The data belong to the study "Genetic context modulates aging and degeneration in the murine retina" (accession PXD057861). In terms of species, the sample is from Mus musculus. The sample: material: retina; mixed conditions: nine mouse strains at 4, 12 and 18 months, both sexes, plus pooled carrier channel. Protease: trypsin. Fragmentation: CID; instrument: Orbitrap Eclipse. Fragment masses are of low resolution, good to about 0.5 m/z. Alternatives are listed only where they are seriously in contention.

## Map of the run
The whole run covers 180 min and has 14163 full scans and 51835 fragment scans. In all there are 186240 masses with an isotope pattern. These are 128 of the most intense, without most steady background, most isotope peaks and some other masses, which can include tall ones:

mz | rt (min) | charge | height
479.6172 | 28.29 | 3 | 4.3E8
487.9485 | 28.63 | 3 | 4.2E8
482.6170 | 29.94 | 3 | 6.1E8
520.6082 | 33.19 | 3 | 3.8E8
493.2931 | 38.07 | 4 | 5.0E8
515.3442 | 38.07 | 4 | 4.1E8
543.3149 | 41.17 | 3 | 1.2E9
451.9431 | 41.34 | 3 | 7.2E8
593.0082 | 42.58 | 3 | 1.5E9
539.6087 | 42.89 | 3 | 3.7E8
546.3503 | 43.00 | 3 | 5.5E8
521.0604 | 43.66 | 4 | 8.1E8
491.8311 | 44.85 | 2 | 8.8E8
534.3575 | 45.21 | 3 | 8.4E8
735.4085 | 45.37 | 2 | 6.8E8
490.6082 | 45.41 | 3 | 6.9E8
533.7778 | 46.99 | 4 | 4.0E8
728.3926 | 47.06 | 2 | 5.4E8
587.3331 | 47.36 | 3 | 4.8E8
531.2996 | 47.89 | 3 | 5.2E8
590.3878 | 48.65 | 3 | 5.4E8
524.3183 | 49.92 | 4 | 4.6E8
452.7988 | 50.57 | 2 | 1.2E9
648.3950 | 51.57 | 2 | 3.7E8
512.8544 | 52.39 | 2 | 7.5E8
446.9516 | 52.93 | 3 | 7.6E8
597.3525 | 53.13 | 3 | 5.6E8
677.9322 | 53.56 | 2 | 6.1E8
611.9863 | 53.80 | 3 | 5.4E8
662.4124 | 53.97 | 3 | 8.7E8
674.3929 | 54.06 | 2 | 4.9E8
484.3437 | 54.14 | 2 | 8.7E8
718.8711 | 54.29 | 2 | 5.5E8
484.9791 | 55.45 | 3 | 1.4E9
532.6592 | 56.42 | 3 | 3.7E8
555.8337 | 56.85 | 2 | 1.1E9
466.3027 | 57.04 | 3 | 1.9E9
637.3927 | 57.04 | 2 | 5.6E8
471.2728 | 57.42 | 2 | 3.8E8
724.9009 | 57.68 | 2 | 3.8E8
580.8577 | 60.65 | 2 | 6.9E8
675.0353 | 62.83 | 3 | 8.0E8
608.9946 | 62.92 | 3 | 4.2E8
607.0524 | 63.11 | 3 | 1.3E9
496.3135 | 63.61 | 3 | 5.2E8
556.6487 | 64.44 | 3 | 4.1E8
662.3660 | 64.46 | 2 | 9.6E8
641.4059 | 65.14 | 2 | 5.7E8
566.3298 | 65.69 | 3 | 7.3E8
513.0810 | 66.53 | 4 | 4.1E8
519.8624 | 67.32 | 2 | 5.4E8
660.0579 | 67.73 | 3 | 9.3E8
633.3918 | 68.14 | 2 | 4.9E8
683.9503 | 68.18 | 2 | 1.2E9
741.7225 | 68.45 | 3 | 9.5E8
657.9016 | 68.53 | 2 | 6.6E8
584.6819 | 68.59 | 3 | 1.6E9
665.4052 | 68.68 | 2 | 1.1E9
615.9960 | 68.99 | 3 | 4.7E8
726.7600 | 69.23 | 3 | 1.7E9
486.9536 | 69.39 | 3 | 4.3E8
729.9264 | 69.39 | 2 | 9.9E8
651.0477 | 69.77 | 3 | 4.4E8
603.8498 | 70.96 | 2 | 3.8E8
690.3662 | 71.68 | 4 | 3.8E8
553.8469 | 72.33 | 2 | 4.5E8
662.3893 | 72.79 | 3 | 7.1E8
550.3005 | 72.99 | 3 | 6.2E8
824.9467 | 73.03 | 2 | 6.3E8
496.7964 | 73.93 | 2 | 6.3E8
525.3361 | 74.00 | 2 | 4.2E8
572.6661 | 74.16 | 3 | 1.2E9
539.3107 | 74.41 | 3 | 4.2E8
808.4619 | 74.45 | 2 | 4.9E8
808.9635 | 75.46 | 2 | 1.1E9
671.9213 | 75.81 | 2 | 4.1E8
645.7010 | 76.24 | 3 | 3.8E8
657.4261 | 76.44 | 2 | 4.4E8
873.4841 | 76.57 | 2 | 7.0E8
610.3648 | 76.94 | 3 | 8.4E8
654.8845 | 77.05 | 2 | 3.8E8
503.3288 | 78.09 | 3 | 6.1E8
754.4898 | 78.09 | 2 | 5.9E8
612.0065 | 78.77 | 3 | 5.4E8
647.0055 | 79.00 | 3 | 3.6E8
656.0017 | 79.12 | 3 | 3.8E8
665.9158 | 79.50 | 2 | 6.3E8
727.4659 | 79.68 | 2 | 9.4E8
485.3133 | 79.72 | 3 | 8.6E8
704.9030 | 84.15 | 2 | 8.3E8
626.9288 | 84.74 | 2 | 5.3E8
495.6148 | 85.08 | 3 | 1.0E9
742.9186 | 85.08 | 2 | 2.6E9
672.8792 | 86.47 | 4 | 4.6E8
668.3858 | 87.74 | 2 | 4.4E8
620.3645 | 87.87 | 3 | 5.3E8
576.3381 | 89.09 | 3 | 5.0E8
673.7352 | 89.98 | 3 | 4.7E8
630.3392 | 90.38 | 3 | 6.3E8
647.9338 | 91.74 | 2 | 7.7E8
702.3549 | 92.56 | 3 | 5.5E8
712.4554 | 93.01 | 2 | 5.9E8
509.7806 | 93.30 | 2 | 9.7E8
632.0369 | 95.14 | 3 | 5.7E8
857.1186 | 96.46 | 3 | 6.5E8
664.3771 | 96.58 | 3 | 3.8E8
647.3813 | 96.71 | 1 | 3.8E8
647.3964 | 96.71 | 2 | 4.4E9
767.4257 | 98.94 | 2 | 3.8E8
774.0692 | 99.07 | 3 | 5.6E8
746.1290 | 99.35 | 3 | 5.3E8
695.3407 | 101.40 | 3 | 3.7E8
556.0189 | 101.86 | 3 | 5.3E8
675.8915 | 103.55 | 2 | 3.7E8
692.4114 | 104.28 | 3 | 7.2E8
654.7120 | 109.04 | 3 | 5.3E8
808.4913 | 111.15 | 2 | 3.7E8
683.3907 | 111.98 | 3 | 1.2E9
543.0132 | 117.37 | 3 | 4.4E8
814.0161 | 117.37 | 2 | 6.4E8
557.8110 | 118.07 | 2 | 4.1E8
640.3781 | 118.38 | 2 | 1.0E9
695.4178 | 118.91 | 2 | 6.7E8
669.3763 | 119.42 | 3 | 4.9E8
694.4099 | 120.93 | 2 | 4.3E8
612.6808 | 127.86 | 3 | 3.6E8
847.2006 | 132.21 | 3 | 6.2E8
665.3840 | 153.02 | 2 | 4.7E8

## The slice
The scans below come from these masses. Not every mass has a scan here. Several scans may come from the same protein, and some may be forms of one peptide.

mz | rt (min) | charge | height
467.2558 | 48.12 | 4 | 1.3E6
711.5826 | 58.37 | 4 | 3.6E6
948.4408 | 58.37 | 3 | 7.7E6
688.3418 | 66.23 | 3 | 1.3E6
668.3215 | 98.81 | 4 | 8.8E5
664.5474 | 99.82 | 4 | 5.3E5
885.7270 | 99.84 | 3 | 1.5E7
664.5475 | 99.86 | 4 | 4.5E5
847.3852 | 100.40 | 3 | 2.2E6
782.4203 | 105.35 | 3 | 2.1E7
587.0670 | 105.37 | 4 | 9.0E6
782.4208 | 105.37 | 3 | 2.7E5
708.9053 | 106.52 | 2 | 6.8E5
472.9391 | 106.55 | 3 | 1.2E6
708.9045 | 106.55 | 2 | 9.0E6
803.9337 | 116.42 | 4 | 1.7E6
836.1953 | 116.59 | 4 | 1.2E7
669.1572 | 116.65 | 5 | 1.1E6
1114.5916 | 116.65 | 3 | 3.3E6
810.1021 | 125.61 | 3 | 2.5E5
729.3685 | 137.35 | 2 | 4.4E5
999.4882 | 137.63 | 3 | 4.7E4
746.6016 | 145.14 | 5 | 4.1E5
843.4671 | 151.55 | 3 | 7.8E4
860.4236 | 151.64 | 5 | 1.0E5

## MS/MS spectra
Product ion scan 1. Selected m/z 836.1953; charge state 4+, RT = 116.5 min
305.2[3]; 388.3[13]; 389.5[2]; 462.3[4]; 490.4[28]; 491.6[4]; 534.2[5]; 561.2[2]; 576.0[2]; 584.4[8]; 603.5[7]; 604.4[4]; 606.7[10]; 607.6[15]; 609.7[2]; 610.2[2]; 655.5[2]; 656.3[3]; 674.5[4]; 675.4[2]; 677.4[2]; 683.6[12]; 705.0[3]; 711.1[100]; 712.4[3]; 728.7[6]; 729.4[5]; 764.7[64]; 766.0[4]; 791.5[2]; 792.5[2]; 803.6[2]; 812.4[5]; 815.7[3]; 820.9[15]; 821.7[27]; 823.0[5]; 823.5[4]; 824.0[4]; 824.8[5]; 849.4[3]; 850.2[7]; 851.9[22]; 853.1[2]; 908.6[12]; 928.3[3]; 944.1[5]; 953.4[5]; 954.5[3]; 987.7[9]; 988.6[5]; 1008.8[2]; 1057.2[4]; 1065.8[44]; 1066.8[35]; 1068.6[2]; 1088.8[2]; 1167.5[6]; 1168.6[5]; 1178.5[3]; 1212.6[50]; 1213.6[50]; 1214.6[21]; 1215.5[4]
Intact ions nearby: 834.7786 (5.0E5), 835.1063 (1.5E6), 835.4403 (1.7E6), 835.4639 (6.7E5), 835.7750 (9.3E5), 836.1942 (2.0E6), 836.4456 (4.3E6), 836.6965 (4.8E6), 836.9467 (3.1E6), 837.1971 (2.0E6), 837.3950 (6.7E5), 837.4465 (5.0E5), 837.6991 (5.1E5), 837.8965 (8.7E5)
Potential peptides: {"[TMTpro]-EGDAFELTC[Carbamidomethyl]EAIGK[TMTpro]PQPVMVTWVR": "near certain"}
What each peak is: y4 at 561.2 | b4 at 677.4 | b11++ at 764.7 | y6 at 791.5 | b12++ at 820.9 | y12++ at 851.9 | b6 at 953.4 | b6 isotope at 954.5 | y8 at 987.7 | y8 isotope at 988.6 | b14++ at 1065.8 | b8 at 1167.5 | b8 isotope at 1168.6 | y10 at 1212.6

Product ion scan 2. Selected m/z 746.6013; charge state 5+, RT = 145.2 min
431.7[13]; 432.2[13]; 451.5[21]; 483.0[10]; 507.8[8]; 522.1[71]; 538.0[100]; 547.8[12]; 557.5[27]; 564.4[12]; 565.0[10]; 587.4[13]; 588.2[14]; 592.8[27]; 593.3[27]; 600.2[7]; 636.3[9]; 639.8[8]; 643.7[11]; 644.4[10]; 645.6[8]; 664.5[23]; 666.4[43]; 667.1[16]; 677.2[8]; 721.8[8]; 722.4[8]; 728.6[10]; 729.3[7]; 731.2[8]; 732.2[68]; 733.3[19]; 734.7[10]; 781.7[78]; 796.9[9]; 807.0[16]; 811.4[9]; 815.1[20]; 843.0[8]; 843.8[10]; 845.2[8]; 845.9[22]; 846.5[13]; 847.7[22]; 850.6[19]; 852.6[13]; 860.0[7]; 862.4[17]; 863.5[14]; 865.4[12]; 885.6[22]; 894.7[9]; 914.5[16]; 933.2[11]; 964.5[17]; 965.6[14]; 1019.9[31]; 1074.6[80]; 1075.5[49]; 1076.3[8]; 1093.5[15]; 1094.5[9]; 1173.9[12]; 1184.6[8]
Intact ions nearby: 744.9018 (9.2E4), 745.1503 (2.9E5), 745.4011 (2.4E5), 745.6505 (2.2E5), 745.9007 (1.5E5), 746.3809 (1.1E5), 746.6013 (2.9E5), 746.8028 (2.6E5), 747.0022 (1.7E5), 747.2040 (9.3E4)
Potential peptides: {"[TMTpro]-ALQDPNVAAFMVEPIQGEAGVIVPDPGYLTGVR with an M+1 precursor": "very likely"}
What each peak is: y4 at 432.2 | b7++ at 522.1 | y10++ at 538.0 | y11++ at 587.4 | b10++ at 666.4 | y14++ at 721.8 | b4 at 732.2 | b4 isotope at 733.3 | b5-H2O at 811.4 | y17++ at 850.6 | y8 at 862.4 | y18++ at 914.5 | y20++ at 1019.9 | y10 at 1074.6 | y10 isotope at 1075.5 | b9 at 1184.6

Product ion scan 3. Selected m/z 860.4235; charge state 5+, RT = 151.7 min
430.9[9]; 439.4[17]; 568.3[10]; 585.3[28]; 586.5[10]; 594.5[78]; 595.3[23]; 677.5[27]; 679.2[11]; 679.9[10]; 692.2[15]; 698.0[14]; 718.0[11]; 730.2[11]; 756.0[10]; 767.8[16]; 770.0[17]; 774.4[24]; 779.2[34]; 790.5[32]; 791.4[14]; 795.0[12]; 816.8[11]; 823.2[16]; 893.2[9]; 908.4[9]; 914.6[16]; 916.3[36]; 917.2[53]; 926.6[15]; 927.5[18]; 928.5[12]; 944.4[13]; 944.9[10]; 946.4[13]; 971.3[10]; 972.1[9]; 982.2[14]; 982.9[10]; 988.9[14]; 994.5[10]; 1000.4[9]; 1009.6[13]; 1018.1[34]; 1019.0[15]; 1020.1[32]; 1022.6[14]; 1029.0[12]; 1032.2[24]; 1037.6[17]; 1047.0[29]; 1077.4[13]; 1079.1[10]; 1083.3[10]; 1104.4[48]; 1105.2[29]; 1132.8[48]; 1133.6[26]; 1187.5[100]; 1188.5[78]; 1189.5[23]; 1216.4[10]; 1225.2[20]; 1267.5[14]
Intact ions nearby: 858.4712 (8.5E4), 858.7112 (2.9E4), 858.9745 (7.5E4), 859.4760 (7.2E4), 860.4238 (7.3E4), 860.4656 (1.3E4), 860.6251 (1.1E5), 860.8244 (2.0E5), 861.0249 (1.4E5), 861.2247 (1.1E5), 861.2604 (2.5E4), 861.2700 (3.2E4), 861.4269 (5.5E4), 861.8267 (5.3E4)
Potential peptides: {"[TMTpro]-TLSAISSSTDPTSYDGFGPFMPGFETIPYNDLPALER": "very likely"}
What each peak is: y5-NH3 at 568.3 | y5 at 585.3 | y5 isotope at 586.5 | y10++ at 594.5 | b4 at 677.5 | b5 at 790.5 | b5 isotope at 791.4 | y8 at 927.5 | y8 isotope at 928.5 | y17++ at 982.2 | b17++ at 1018.1 | y19++ at 1104.4 | y20++ at 1132.8 | y10 at 1187.5 | y10 isotope at 1188.5 | b21-H2O++ at 1225.2

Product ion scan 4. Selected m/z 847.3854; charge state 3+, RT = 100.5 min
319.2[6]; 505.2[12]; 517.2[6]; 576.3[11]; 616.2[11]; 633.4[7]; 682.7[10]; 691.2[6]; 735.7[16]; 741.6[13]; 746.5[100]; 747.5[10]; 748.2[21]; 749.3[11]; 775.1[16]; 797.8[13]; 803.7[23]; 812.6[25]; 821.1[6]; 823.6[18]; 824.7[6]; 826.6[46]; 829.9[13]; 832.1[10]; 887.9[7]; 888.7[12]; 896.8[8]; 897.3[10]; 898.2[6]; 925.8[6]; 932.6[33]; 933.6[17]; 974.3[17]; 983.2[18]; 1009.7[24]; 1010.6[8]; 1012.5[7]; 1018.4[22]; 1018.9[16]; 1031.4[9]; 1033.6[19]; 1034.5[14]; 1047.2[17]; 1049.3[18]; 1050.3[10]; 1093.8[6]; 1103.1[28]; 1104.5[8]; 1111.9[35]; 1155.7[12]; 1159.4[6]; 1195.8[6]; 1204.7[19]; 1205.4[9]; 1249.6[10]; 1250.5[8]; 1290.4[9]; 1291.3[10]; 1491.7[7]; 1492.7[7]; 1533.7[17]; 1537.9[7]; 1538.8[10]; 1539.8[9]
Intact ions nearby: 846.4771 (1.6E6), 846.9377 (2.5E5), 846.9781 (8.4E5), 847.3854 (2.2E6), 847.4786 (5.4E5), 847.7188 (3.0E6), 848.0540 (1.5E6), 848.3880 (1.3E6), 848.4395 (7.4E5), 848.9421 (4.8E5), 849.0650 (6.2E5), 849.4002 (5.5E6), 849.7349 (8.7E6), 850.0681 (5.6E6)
Potential peptides: {"[TMTpro]-NLTLWTSENQGDEGDAGEGEN": "near certain"}
What each peak is: y3 at 319.2 | y5 at 505.2 | y6 at 576.3 | b3 at 633.4 | y7 at 691.2 | b10++ or b4 at 746.5 | y8 at 748.2 | y8 isotope at 749.3 | b11++ at 775.1 | b12-H2O++ at 823.6 | b13-H2O++ at 887.9 | b13++ at 897.3 | b5 at 932.6 | b5 isotope at 933.6 | y10-H2O or b15-H2O++ at 974.3 | b15++ at 983.2 | b16++ at 1018.4 | y11-H2O at 1031.4 | b6 at 1033.6 | b6 isotope at 1034.5 | b17++ at 1047.2 | y11 at 1049.3 | y11 isotope at 1050.3 | b18++ at 1111.9 | y12-H2O at 1159.4 | b20++ at 1204.7 | b8 at 1249.6 | b8 isotope at 1250.5 | b10 at 1491.7 | b10 isotope at 1492.7

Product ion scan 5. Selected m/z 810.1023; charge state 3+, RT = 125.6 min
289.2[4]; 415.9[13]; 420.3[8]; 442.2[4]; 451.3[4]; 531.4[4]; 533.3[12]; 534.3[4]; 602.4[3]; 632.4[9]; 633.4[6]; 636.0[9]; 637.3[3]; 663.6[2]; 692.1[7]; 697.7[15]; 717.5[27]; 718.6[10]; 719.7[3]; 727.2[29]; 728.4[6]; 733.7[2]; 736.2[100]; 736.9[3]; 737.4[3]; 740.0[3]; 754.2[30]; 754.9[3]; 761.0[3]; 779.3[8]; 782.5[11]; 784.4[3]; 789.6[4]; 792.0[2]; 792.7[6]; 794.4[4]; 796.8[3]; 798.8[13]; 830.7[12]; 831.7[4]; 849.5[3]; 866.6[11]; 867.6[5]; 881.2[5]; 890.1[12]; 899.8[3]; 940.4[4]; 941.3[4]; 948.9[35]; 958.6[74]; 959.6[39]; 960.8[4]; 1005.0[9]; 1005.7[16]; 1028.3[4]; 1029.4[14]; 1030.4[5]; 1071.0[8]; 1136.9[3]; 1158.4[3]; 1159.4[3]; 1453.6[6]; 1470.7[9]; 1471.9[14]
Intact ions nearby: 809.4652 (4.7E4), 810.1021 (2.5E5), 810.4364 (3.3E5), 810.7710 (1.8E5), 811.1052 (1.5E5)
Potential peptides: {"[TMTpro]-LIADLQPNTEYSFVLMNR": "near certain"}
What each peak is: y2 at 289.2 | b5++ at 415.9 | y3 at 420.3 | b2 at 531.4 | y4 at 533.3 | y4 isotope at 534.3 | b3 at 602.4 | y5 at 632.4 | b9++ at 636.0 | b4 at 717.5 | b4 isotope at 718.6 | y12++ at 736.2 | y6 at 779.3 | b5 at 830.7 | b5 isotope at 831.7 | y7-NH3 at 849.5 | y7 at 866.6 | y7 isotope at 867.6 | b13-H2O++ at 890.1 | b14++ at 948.9 | b6 at 958.6 | b6 isotope at 959.6 | b15++ at 1005.0 | y8 at 1029.4 | y8 isotope at 1030.4 | b16++ at 1071.0 | y12 at 1470.7

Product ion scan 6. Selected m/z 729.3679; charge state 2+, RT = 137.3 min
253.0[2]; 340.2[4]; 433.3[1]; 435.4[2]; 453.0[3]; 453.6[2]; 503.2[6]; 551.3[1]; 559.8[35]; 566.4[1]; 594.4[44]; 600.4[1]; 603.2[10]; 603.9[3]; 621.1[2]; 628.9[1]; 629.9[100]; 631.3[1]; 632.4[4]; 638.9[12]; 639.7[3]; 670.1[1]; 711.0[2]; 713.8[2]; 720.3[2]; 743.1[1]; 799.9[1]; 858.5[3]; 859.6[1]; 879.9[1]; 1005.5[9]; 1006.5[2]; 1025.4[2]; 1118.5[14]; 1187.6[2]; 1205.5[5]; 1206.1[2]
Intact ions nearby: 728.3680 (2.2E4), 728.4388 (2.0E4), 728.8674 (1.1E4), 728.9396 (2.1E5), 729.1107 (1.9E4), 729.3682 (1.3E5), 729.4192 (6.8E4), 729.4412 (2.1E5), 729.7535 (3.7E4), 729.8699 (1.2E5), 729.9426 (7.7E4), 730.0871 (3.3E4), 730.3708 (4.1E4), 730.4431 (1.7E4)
Potential peptides: {"[TMTpro]-QYFDFLSAY": "very likely"}
What each peak is: y2 at 253.0 | y3 at 340.2 | precursor-H2O++ at 720.3 | b4 at 858.5 | b4 isotope at 859.6 | b5 at 1005.5 | b5 isotope at 1006.5 | y8 at 1025.4 | b6 at 1118.5 | b7-H2O at 1187.6 | b7 at 1205.5

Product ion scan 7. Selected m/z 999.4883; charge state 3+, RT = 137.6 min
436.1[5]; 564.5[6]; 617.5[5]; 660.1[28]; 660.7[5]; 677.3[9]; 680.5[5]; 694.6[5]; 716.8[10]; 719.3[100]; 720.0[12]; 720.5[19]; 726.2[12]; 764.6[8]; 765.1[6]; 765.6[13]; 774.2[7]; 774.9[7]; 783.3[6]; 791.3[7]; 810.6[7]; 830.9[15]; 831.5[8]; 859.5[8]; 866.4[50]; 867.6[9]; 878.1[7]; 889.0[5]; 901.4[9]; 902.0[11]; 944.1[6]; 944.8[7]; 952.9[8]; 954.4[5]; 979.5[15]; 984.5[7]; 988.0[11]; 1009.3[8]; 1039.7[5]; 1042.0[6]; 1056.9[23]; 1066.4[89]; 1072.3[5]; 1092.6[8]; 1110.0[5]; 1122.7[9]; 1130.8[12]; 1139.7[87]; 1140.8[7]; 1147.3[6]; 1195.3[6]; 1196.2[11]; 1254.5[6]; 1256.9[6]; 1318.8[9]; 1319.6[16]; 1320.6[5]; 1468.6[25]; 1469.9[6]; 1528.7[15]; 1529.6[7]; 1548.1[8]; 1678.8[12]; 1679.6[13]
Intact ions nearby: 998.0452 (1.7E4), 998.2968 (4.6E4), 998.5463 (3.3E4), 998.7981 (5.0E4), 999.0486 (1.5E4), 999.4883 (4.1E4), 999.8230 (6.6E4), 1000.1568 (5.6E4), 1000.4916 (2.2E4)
Potential peptides: {"[TMTpro]-GEGESLC[Carbamidomethyl]GTGSEPLPELLFPWTC[Carbamidomethyl]R": "very likely"}
What each peak is: y3 at 436.1 | y10++ at 660.1 | b4 at 677.3 | y5 at 719.3 | y12++ at 765.1 | b13++ at 783.3 | b14-H2O++ at 830.9 | b6-H2O at 859.5 | y6 at 866.4 | y15++ at 901.4 | b16++ at 952.9 | y7 at 979.5 | b17++ at 1009.3 | b18++ at 1066.4 | y8 at 1092.6 | b19-H2O++ at 1130.8 | b19++ at 1139.7 | b12 at 1468.6 | y12 at 1528.7 | y12 isotope at 1529.6 | b14 at 1678.8 | b14 isotope at 1679.6

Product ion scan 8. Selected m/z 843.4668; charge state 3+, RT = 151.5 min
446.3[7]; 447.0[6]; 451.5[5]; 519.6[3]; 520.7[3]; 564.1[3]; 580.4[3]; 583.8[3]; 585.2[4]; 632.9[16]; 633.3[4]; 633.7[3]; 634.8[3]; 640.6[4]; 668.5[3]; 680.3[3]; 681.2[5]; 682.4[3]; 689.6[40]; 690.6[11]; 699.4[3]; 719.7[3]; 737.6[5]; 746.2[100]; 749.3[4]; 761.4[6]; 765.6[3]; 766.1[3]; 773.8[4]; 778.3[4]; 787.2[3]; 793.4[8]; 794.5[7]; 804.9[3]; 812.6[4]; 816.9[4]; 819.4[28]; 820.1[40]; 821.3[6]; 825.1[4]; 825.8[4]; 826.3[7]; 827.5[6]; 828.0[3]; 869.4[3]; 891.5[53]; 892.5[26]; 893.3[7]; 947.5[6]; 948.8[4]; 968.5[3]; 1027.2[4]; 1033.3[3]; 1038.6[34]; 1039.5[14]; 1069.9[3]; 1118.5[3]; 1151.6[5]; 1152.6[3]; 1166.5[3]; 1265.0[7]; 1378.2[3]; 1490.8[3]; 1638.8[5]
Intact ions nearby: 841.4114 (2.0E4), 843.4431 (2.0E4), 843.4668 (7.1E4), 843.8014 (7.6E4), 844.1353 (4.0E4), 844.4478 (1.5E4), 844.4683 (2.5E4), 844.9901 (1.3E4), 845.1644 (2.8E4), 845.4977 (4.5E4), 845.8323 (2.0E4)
Potential peptides: {"[TMTpro]-MEDLSLGDVLLFPIDDK[TMTpro]": "near certain"}
What each peak is: y8++ or b9++ at 632.9 | b3 at 680.3 | b10++ at 689.6 | b11++ at 746.2 | b4 at 793.4 | b12++ at 819.4 | y12++ at 825.1 | y5 at 891.5 | y5 isotope at 892.5 | y6 at 1038.6 | y7 at 1151.6 | y7 isotope at 1152.6 | b11 at 1490.8

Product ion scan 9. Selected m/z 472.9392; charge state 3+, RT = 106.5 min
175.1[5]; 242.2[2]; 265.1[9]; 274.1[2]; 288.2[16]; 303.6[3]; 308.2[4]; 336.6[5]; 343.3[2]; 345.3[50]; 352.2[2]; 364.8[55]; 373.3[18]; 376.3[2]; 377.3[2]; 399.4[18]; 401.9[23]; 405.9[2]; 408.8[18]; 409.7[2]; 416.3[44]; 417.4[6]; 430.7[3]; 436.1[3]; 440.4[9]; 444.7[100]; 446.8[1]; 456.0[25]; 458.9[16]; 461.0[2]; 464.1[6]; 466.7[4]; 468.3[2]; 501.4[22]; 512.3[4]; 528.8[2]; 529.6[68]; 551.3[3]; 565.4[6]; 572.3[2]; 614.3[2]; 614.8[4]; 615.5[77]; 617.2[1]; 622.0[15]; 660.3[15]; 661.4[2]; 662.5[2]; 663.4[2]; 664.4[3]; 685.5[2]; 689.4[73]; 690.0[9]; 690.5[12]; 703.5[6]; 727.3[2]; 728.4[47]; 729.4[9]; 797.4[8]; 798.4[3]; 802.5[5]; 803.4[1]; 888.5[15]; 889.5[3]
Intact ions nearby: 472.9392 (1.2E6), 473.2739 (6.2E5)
Potential peptides: {"[TMTpro]-YFLC[Carbamidomethyl]LQLR": "near certain"}
What each peak is: y1 at 175.1 | y4++ at 265.1 | y2 at 288.2 | y5++ at 345.3 | b3++ at 364.8 | y6++ at 401.9 | y3 at 416.3 | y3 isotope at 417.4 | a1 at 440.4 | b4++ at 444.7 | b1 at 468.3 | b5++ at 501.4 | y4-NH3 at 512.3 | y4 at 529.6 | b6++ at 565.4 | b2 at 615.5 | b7++ at 622.0 | y5 at 689.4 | b3 at 728.4 | b3 isotope at 729.4 | y6 at 802.5 | y6 isotope at 803.4 | b4 at 888.5 | b4 isotope at 889.5

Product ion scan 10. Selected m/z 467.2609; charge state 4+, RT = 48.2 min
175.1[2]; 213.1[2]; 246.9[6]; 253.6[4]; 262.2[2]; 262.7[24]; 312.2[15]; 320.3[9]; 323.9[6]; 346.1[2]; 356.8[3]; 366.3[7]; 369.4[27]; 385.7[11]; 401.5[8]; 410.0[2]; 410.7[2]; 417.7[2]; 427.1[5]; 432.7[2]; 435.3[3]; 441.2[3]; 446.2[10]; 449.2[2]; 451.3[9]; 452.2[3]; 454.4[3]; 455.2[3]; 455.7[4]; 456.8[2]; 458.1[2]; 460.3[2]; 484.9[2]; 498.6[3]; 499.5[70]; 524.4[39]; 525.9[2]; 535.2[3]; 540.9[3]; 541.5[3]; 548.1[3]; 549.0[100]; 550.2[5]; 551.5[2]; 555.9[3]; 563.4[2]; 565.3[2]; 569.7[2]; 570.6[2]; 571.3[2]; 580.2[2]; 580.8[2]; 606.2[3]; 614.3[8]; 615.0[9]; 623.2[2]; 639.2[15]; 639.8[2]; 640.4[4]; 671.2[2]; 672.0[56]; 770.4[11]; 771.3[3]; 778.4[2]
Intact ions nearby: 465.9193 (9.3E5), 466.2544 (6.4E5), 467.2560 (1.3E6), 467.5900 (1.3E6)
Potential peptides: {"[TMTpro]-K[TMTpro]PYVMDPDHR": "near certain"}
What each peak is: y4++ at 262.7 | y2 at 312.2 | y5++ at 320.3 | b1++ at 369.4 | y6++ at 385.7 | y3 at 427.1 | y7++ at 435.3 | b3++ at 499.5 | y4 at 524.4 | b4++ at 549.0 | b5++ at 614.3 | y5 at 639.2 | b6++ at 672.0 | y6 at 770.4 | y6 isotope at 771.3

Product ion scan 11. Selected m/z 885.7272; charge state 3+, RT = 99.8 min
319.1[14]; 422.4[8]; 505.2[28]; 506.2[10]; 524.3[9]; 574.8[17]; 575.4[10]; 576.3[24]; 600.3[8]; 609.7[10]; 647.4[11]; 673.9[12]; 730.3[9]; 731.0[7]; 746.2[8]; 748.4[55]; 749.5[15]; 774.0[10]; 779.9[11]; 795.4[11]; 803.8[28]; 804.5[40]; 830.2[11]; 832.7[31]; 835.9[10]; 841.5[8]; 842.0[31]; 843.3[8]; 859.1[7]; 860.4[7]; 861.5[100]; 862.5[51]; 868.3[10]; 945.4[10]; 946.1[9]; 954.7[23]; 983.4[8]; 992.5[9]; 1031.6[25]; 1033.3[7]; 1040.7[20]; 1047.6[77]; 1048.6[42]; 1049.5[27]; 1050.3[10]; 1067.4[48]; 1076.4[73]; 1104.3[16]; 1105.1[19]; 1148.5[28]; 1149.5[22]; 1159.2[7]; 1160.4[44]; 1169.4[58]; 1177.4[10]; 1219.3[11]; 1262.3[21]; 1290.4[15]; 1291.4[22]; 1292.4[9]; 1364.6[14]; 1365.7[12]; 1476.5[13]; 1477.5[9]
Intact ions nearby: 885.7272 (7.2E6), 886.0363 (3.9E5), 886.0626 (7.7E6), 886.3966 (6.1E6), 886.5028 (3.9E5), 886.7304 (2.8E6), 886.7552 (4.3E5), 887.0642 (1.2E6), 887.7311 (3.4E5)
Compared with scan 4, the neutral mass is about 115.03 Da heavier. Recurring here: that scan's y3, y5 and y6. Shifted by that mass, divided by the ion's charge: that scan's b5 to 1047.6 (b6 here), b6 to 1148.5 (b7 here), b8 to 1364.6 (b9 here), b11++ to 832.7 (b12++ here), b13++ to 954.7 (b14++ here).
Potential peptides: {"[TMTpro]-DNLTLWTSENQGDEGDAGEGEN": "near certain"}
What each peak is: y3 at 319.1 | y5 at 505.2 | b7++ at 574.8 | y6 at 576.3 | b3 at 647.4 | y8-H2O at 730.3 | b4 or y8 at 748.4 | b11++ at 803.8 | b12++ at 832.7 | b5-H2O at 843.3 | y9-NH3 at 860.4 | b5 at 861.5 | b5 isotope at 862.5 | b14-H2O++ or y18-H2O++ at 945.4 | b14++ at 954.7 | b15++ at 983.4 | b16-H2O++ at 1031.6 | b16++ at 1040.7 | b6 at 1047.6 | b6 isotope at 1048.6 | b17++ at 1076.4 | b7 at 1148.5 | b7 isotope at 1149.5 | b19++ at 1169.4 | y12 at 1177.4 | b21++ at 1262.3 | y13 at 1291.4 | y13 isotope at 1292.4 | b9 at 1364.6 | b9 isotope at 1365.7

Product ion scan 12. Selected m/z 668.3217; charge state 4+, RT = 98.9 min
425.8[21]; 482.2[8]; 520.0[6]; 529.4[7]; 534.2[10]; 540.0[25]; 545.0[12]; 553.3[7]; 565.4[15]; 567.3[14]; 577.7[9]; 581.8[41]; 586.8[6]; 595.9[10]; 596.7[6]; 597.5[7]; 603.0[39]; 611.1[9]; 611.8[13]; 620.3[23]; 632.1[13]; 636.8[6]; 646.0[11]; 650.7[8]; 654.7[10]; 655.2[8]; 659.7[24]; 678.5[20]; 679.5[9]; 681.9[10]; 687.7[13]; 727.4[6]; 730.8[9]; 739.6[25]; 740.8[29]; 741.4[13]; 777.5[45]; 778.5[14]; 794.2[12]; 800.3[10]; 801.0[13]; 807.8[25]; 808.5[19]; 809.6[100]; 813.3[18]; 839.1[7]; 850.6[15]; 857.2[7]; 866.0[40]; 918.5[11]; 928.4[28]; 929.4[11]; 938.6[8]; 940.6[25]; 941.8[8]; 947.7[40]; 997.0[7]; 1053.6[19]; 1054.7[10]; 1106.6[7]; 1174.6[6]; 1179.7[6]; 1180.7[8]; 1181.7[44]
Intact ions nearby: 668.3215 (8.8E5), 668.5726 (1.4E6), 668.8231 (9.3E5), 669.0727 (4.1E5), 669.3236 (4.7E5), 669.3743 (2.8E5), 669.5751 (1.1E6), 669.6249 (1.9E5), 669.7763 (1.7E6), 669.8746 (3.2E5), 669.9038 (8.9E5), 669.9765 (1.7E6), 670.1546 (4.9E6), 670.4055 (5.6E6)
Potential peptides: {"[TMTpro]-FLLVYLHGDDHQDSDEFC[Carbamidomethyl]R": "near certain"}
What each peak is: y3 at 482.2 | b2 at 565.4 | b12+++ at 581.8 | b7++ at 595.9 | y9++ at 597.5 | y4 at 611.1 | y10++ at 654.7 | b3 at 678.5 | b3 isotope at 679.5 | b9++ at 681.9 | b10++ at 739.6 | y12++ at 740.8 | b4 at 777.5 | b4 isotope at 778.5 | y13++ at 809.6 | y6 at 813.3 | y14++ at 866.0 | y7 at 928.4 | y7 isotope at 929.4 | y15-H2O++ at 938.6 | b5 at 940.6 | b5 isotope at 941.8 | y15++ at 947.7 | y16++ at 997.0 | b6 or y17++ at 1053.6

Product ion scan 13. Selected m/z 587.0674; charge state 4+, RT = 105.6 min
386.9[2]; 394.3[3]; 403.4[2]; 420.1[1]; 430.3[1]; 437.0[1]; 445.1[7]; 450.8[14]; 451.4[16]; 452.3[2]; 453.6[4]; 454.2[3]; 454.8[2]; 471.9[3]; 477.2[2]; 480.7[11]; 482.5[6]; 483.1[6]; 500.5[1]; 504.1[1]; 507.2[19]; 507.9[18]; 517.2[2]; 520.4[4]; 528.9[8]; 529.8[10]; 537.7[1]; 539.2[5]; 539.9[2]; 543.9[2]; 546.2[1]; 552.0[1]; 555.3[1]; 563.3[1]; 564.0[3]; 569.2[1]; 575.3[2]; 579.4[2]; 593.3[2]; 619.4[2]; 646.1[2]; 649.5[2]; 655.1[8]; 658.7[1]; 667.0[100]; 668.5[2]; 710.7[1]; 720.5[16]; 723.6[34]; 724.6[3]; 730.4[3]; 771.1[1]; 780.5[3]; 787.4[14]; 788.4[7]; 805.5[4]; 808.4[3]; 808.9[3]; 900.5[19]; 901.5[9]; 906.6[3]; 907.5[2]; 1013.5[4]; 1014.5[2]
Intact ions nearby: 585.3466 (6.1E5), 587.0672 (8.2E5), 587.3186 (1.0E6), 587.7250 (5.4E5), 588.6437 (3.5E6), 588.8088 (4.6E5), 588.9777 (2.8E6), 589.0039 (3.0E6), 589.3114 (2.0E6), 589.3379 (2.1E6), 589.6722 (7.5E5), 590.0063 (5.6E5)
Potential peptides: {"[TMTpro]-DYFGLLFQDHPEQK[TMTpro]": "near certain"}
What each peak is: b5++ at 450.8 | y1 at 451.4 | y1 isotope at 452.3 | b6++ at 507.2 | y6++ at 529.8 | y2 at 579.4 | y8++ at 667.0 | y9++ at 723.6 | b3 at 730.4 | b4 at 787.4 | b4 isotope at 788.4 | y4 at 805.5 | y11++ at 808.4 | b5 at 900.5 | b5 isotope at 901.5

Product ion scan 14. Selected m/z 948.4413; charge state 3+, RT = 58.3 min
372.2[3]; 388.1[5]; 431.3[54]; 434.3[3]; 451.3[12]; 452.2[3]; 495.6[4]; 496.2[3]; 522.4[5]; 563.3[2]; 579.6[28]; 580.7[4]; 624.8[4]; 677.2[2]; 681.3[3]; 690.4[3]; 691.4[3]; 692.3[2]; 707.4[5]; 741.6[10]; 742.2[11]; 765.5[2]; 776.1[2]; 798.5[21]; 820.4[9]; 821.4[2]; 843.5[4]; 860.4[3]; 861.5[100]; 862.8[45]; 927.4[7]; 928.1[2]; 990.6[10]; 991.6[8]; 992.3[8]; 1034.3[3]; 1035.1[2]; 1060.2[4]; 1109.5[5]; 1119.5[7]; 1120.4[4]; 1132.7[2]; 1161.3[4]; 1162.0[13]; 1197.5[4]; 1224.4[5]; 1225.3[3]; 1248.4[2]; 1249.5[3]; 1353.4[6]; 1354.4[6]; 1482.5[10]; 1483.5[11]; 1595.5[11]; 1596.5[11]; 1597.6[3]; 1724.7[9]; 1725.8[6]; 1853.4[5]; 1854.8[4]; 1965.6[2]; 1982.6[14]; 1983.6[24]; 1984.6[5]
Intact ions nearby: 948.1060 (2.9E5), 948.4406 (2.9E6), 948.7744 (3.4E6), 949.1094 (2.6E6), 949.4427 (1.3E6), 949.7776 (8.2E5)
Potential peptides: {"[TMTpro]-EEQEEC[Carbamidomethyl]DEELEEEPGQGAK[TMTpro]": "near certain"}
What each peak is: y6++ at 431.3 | y1 at 451.3 | y1 isotope at 452.2 | y2 at 522.4 | b2 at 563.3 | y3 at 579.6 | y3 isotope at 580.7 | y9++ at 624.8 | y10++ at 681.3 | y4-NH3 at 690.4 | b3 at 691.4 | y4 at 707.4 | b9++ at 742.2 | b10++ at 798.5 | b4 at 820.4 | b4 isotope at 821.4 | y6-H2O at 843.5 | y6 at 861.5 | b11++ at 862.8 | b12++ at 927.4 | y7 at 990.6 | b13++ at 992.3 | b6 at 1109.5 | y8 at 1119.5 | y8 isotope at 1120.4 | b17++ at 1162.0 | b7 at 1224.4 | b7 isotope at 1225.3 | y9 at 1248.4 | b8 at 1353.4 | b9 at 1482.5 | b9 isotope at 1483.5 | b10 at 1595.5 | b10 isotope at 1596.5 | b11 at 1724.7 | b11 isotope at 1725.8 | b13 at 1982.6

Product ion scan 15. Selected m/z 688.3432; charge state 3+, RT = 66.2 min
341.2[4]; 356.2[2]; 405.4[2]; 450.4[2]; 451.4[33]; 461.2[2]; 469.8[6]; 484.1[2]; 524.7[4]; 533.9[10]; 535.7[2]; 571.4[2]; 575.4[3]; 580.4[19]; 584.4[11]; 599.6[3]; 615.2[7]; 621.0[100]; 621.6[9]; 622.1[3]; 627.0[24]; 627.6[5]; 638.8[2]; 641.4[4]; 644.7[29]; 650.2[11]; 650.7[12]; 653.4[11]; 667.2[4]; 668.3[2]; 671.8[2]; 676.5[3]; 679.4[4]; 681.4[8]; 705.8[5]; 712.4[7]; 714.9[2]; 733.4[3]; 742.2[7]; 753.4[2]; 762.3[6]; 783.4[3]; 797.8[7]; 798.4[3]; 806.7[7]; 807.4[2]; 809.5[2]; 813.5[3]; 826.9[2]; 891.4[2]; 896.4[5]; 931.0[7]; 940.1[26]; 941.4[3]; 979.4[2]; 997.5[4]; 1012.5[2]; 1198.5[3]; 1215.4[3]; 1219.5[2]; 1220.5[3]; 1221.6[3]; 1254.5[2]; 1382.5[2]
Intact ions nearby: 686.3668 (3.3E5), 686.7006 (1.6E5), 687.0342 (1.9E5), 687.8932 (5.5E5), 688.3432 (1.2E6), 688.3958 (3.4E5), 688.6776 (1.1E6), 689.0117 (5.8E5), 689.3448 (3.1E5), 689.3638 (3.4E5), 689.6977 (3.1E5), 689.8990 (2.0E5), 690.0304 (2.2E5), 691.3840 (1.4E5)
Potential peptides: {"[Acetyl]-AAPEEQDLTQEQTEK[TMTpro]": "near certain"}
What each peak is: y3++ at 341.2 | y1 at 451.4 | y5++ at 469.8 | y6++ at 533.9 | y2 at 580.4 | y7++ at 584.4 | b6-H2O at 650.2 | y3 at 681.4 | y10++ at 762.3 | b7 at 783.4 | y4 at 809.5 | y11++ at 826.9 | b8 at 896.4 | y13++ at 940.1 | b9 at 997.5 | b11 at 1254.5 | b12 at 1382.5

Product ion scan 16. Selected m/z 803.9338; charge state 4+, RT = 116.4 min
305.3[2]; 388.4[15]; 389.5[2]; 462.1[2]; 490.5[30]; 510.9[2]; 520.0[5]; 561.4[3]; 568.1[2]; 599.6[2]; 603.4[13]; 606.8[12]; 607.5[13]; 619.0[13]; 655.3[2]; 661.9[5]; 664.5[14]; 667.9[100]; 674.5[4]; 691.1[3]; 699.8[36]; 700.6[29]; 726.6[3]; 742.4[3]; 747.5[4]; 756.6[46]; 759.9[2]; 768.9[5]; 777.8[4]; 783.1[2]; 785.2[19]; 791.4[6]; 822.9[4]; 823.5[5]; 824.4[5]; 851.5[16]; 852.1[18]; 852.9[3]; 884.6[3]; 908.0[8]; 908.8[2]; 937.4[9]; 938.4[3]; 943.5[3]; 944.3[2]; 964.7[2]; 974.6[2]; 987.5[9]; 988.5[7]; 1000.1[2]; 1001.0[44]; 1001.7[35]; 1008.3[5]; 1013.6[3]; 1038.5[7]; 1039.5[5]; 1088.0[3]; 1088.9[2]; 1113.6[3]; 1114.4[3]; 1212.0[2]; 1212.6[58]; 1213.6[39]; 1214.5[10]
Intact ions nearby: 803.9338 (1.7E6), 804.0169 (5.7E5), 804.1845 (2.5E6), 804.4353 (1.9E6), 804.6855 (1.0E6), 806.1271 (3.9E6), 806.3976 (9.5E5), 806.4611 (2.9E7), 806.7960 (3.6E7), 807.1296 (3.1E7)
Relative to scan 1, the neutral mass is about 129.05 Da lighter. Recurring here: that scan's y4, y6, y8, y10 and y12++. Moved by the same mass, divided by the ion's charge: that scan's b6 to 824.4 (b5 here), b8 to 1038.5 (b7 here), b11++ to 699.8 (b10++ here), b12++ to 756.6 (b11++ here), b14++ to 1001.0 (b13++ here).
Potential peptides: {"[TMTpro]-GDAFELTC[Carbamidomethyl]EAIGK[TMTpro]PQPVMVTWVR": "near certain"}
What each peak is: y4 at 561.4 | y10++ at 606.8 | b9++ at 664.5 | b10++ at 699.8 | b11++ at 756.6 | b12++ at 785.2 | y6 at 791.4 | y11++ at 822.9 | b5 at 824.4 | y12++ at 851.5 | y13++ at 908.0 | b6 at 937.4 | b6 isotope at 938.4 | y14++ at 943.5 | y8 at 987.5 | b13++ at 1001.0 | y15++ at 1008.3 | b7 at 1038.5 | b7 isotope at 1039.5 | y16++ at 1088.0 | b15++ at 1113.6 | y10 at 1212.6 | y10 isotope at 1213.6

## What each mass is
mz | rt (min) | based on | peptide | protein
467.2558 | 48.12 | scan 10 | [TMTpro]-K[TMTpro]PYVMDPDHR | Ap3b2
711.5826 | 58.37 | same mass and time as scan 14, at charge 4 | [TMTpro]-EEQEEC[Carbamidomethyl]DEELEEEPGQGAK[TMTpro] | Epb41l2
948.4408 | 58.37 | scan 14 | [TMTpro]-EEQEEC[Carbamidomethyl]DEELEEEPGQGAK[TMTpro] | Epb41l2
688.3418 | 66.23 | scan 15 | [Acetyl]-AAPEEQDLTQEQTEK[TMTpro] | Faf2
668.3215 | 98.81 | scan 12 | [TMTpro]-FLLVYLHGDDHQDSDEFC[Carbamidomethyl]R | Faf2
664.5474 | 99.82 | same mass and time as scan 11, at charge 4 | [TMTpro]-DNLTLWTSENQGDEGDAGEGEN | Ywhab
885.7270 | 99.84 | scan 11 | [TMTpro]-DNLTLWTSENQGDEGDAGEGEN | Ywhab
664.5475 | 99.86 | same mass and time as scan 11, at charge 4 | [TMTpro]-DNLTLWTSENQGDEGDAGEGEN | Ywhab
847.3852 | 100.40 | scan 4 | [TMTpro]-NLTLWTSENQGDEGDAGEGEN | Ywhab
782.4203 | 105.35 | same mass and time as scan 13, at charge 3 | [TMTpro]-DYFGLLFQDHPEQK[TMTpro] | Epb41l2
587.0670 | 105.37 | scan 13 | [TMTpro]-DYFGLLFQDHPEQK[TMTpro] | Epb41l2
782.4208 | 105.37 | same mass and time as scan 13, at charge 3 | [TMTpro]-DYFGLLFQDHPEQK[TMTpro] | Epb41l2
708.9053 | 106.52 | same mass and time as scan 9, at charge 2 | [TMTpro]-YFLC[Carbamidomethyl]LQLR | Epb41l2
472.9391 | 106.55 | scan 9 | [TMTpro]-YFLC[Carbamidomethyl]LQLR | Epb41l2
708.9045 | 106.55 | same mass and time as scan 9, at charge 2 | [TMTpro]-YFLC[Carbamidomethyl]LQLR | Epb41l2
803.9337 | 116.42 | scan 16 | [TMTpro]-GDAFELTC[Carbamidomethyl]EAIGK[TMTpro]PQPVMVTWVR | Cadm1
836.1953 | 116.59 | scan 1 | [TMTpro]-EGDAFELTC[Carbamidomethyl]EAIGK[TMTpro]PQPVMVTWVR | Cadm1
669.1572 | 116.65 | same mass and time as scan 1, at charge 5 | [TMTpro]-EGDAFELTC[Carbamidomethyl]EAIGK[TMTpro]PQPVMVTWVR | Cadm1
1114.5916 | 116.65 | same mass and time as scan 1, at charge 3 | [TMTpro]-EGDAFELTC[Carbamidomethyl]EAIGK[TMTpro]PQPVMVTWVR | Cadm1
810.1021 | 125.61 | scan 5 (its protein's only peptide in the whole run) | [TMTpro]-LIADLQPNTEYSFVLMNR | Ptprf (rests on one peptide)
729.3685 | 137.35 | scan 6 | [TMTpro]-QYFDFLSAY | Oat
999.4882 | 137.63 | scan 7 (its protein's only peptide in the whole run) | [TMTpro]-GEGESLC[Carbamidomethyl]GTGSEPLPELLFPWTC[Carbamidomethyl]R | Znf513 (rests on one peptide)
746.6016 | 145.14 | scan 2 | [TMTpro]-ALQDPNVAAFMVEPIQGEAGVIVPDPGYLTGVR with an M+1 precursor | Oat
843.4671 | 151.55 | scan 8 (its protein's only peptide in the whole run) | [TMTpro]-MEDLSLGDVLLFPIDDK[TMTpro] | Chd1l (rests on one peptide)
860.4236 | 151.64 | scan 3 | [TMTpro]-TLSAISSSTDPTSYDGFGPFMPGFETIPYNDLPALER | Oat

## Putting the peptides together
- Scans 1 and 16: 2 peptides of Cell adhesion molecule 1 (Cadm1, Q8R5M8). These scans cover residues 262-285 of its 456 residues.
- Scans 2, 3 and 6: 3 peptides of Ornithine aminotransferase, mitochondrial (Oat, P29758). These scans cover residues 77-85 and 181-250 of its 439 residues.
- Scans 4 and 11: 2 peptides of 14-3-3 protein beta/alpha (Ywhab, Q9CQV8). These scans cover residues 225-246 of its 246 residues.
- Scans 9, 13 and 14: 3 peptides of Band 4.1-like protein 2 (Epb41l2, O70318). These scans cover residues 250-263, 304-311 and 751-769 of its 988 residues.
- Scans 12 and 15: 2 peptides of FAS-associated factor 2 (Faf2, Q3TDN2). These scans cover residues 2-16 and 172-190 of its 445 residues.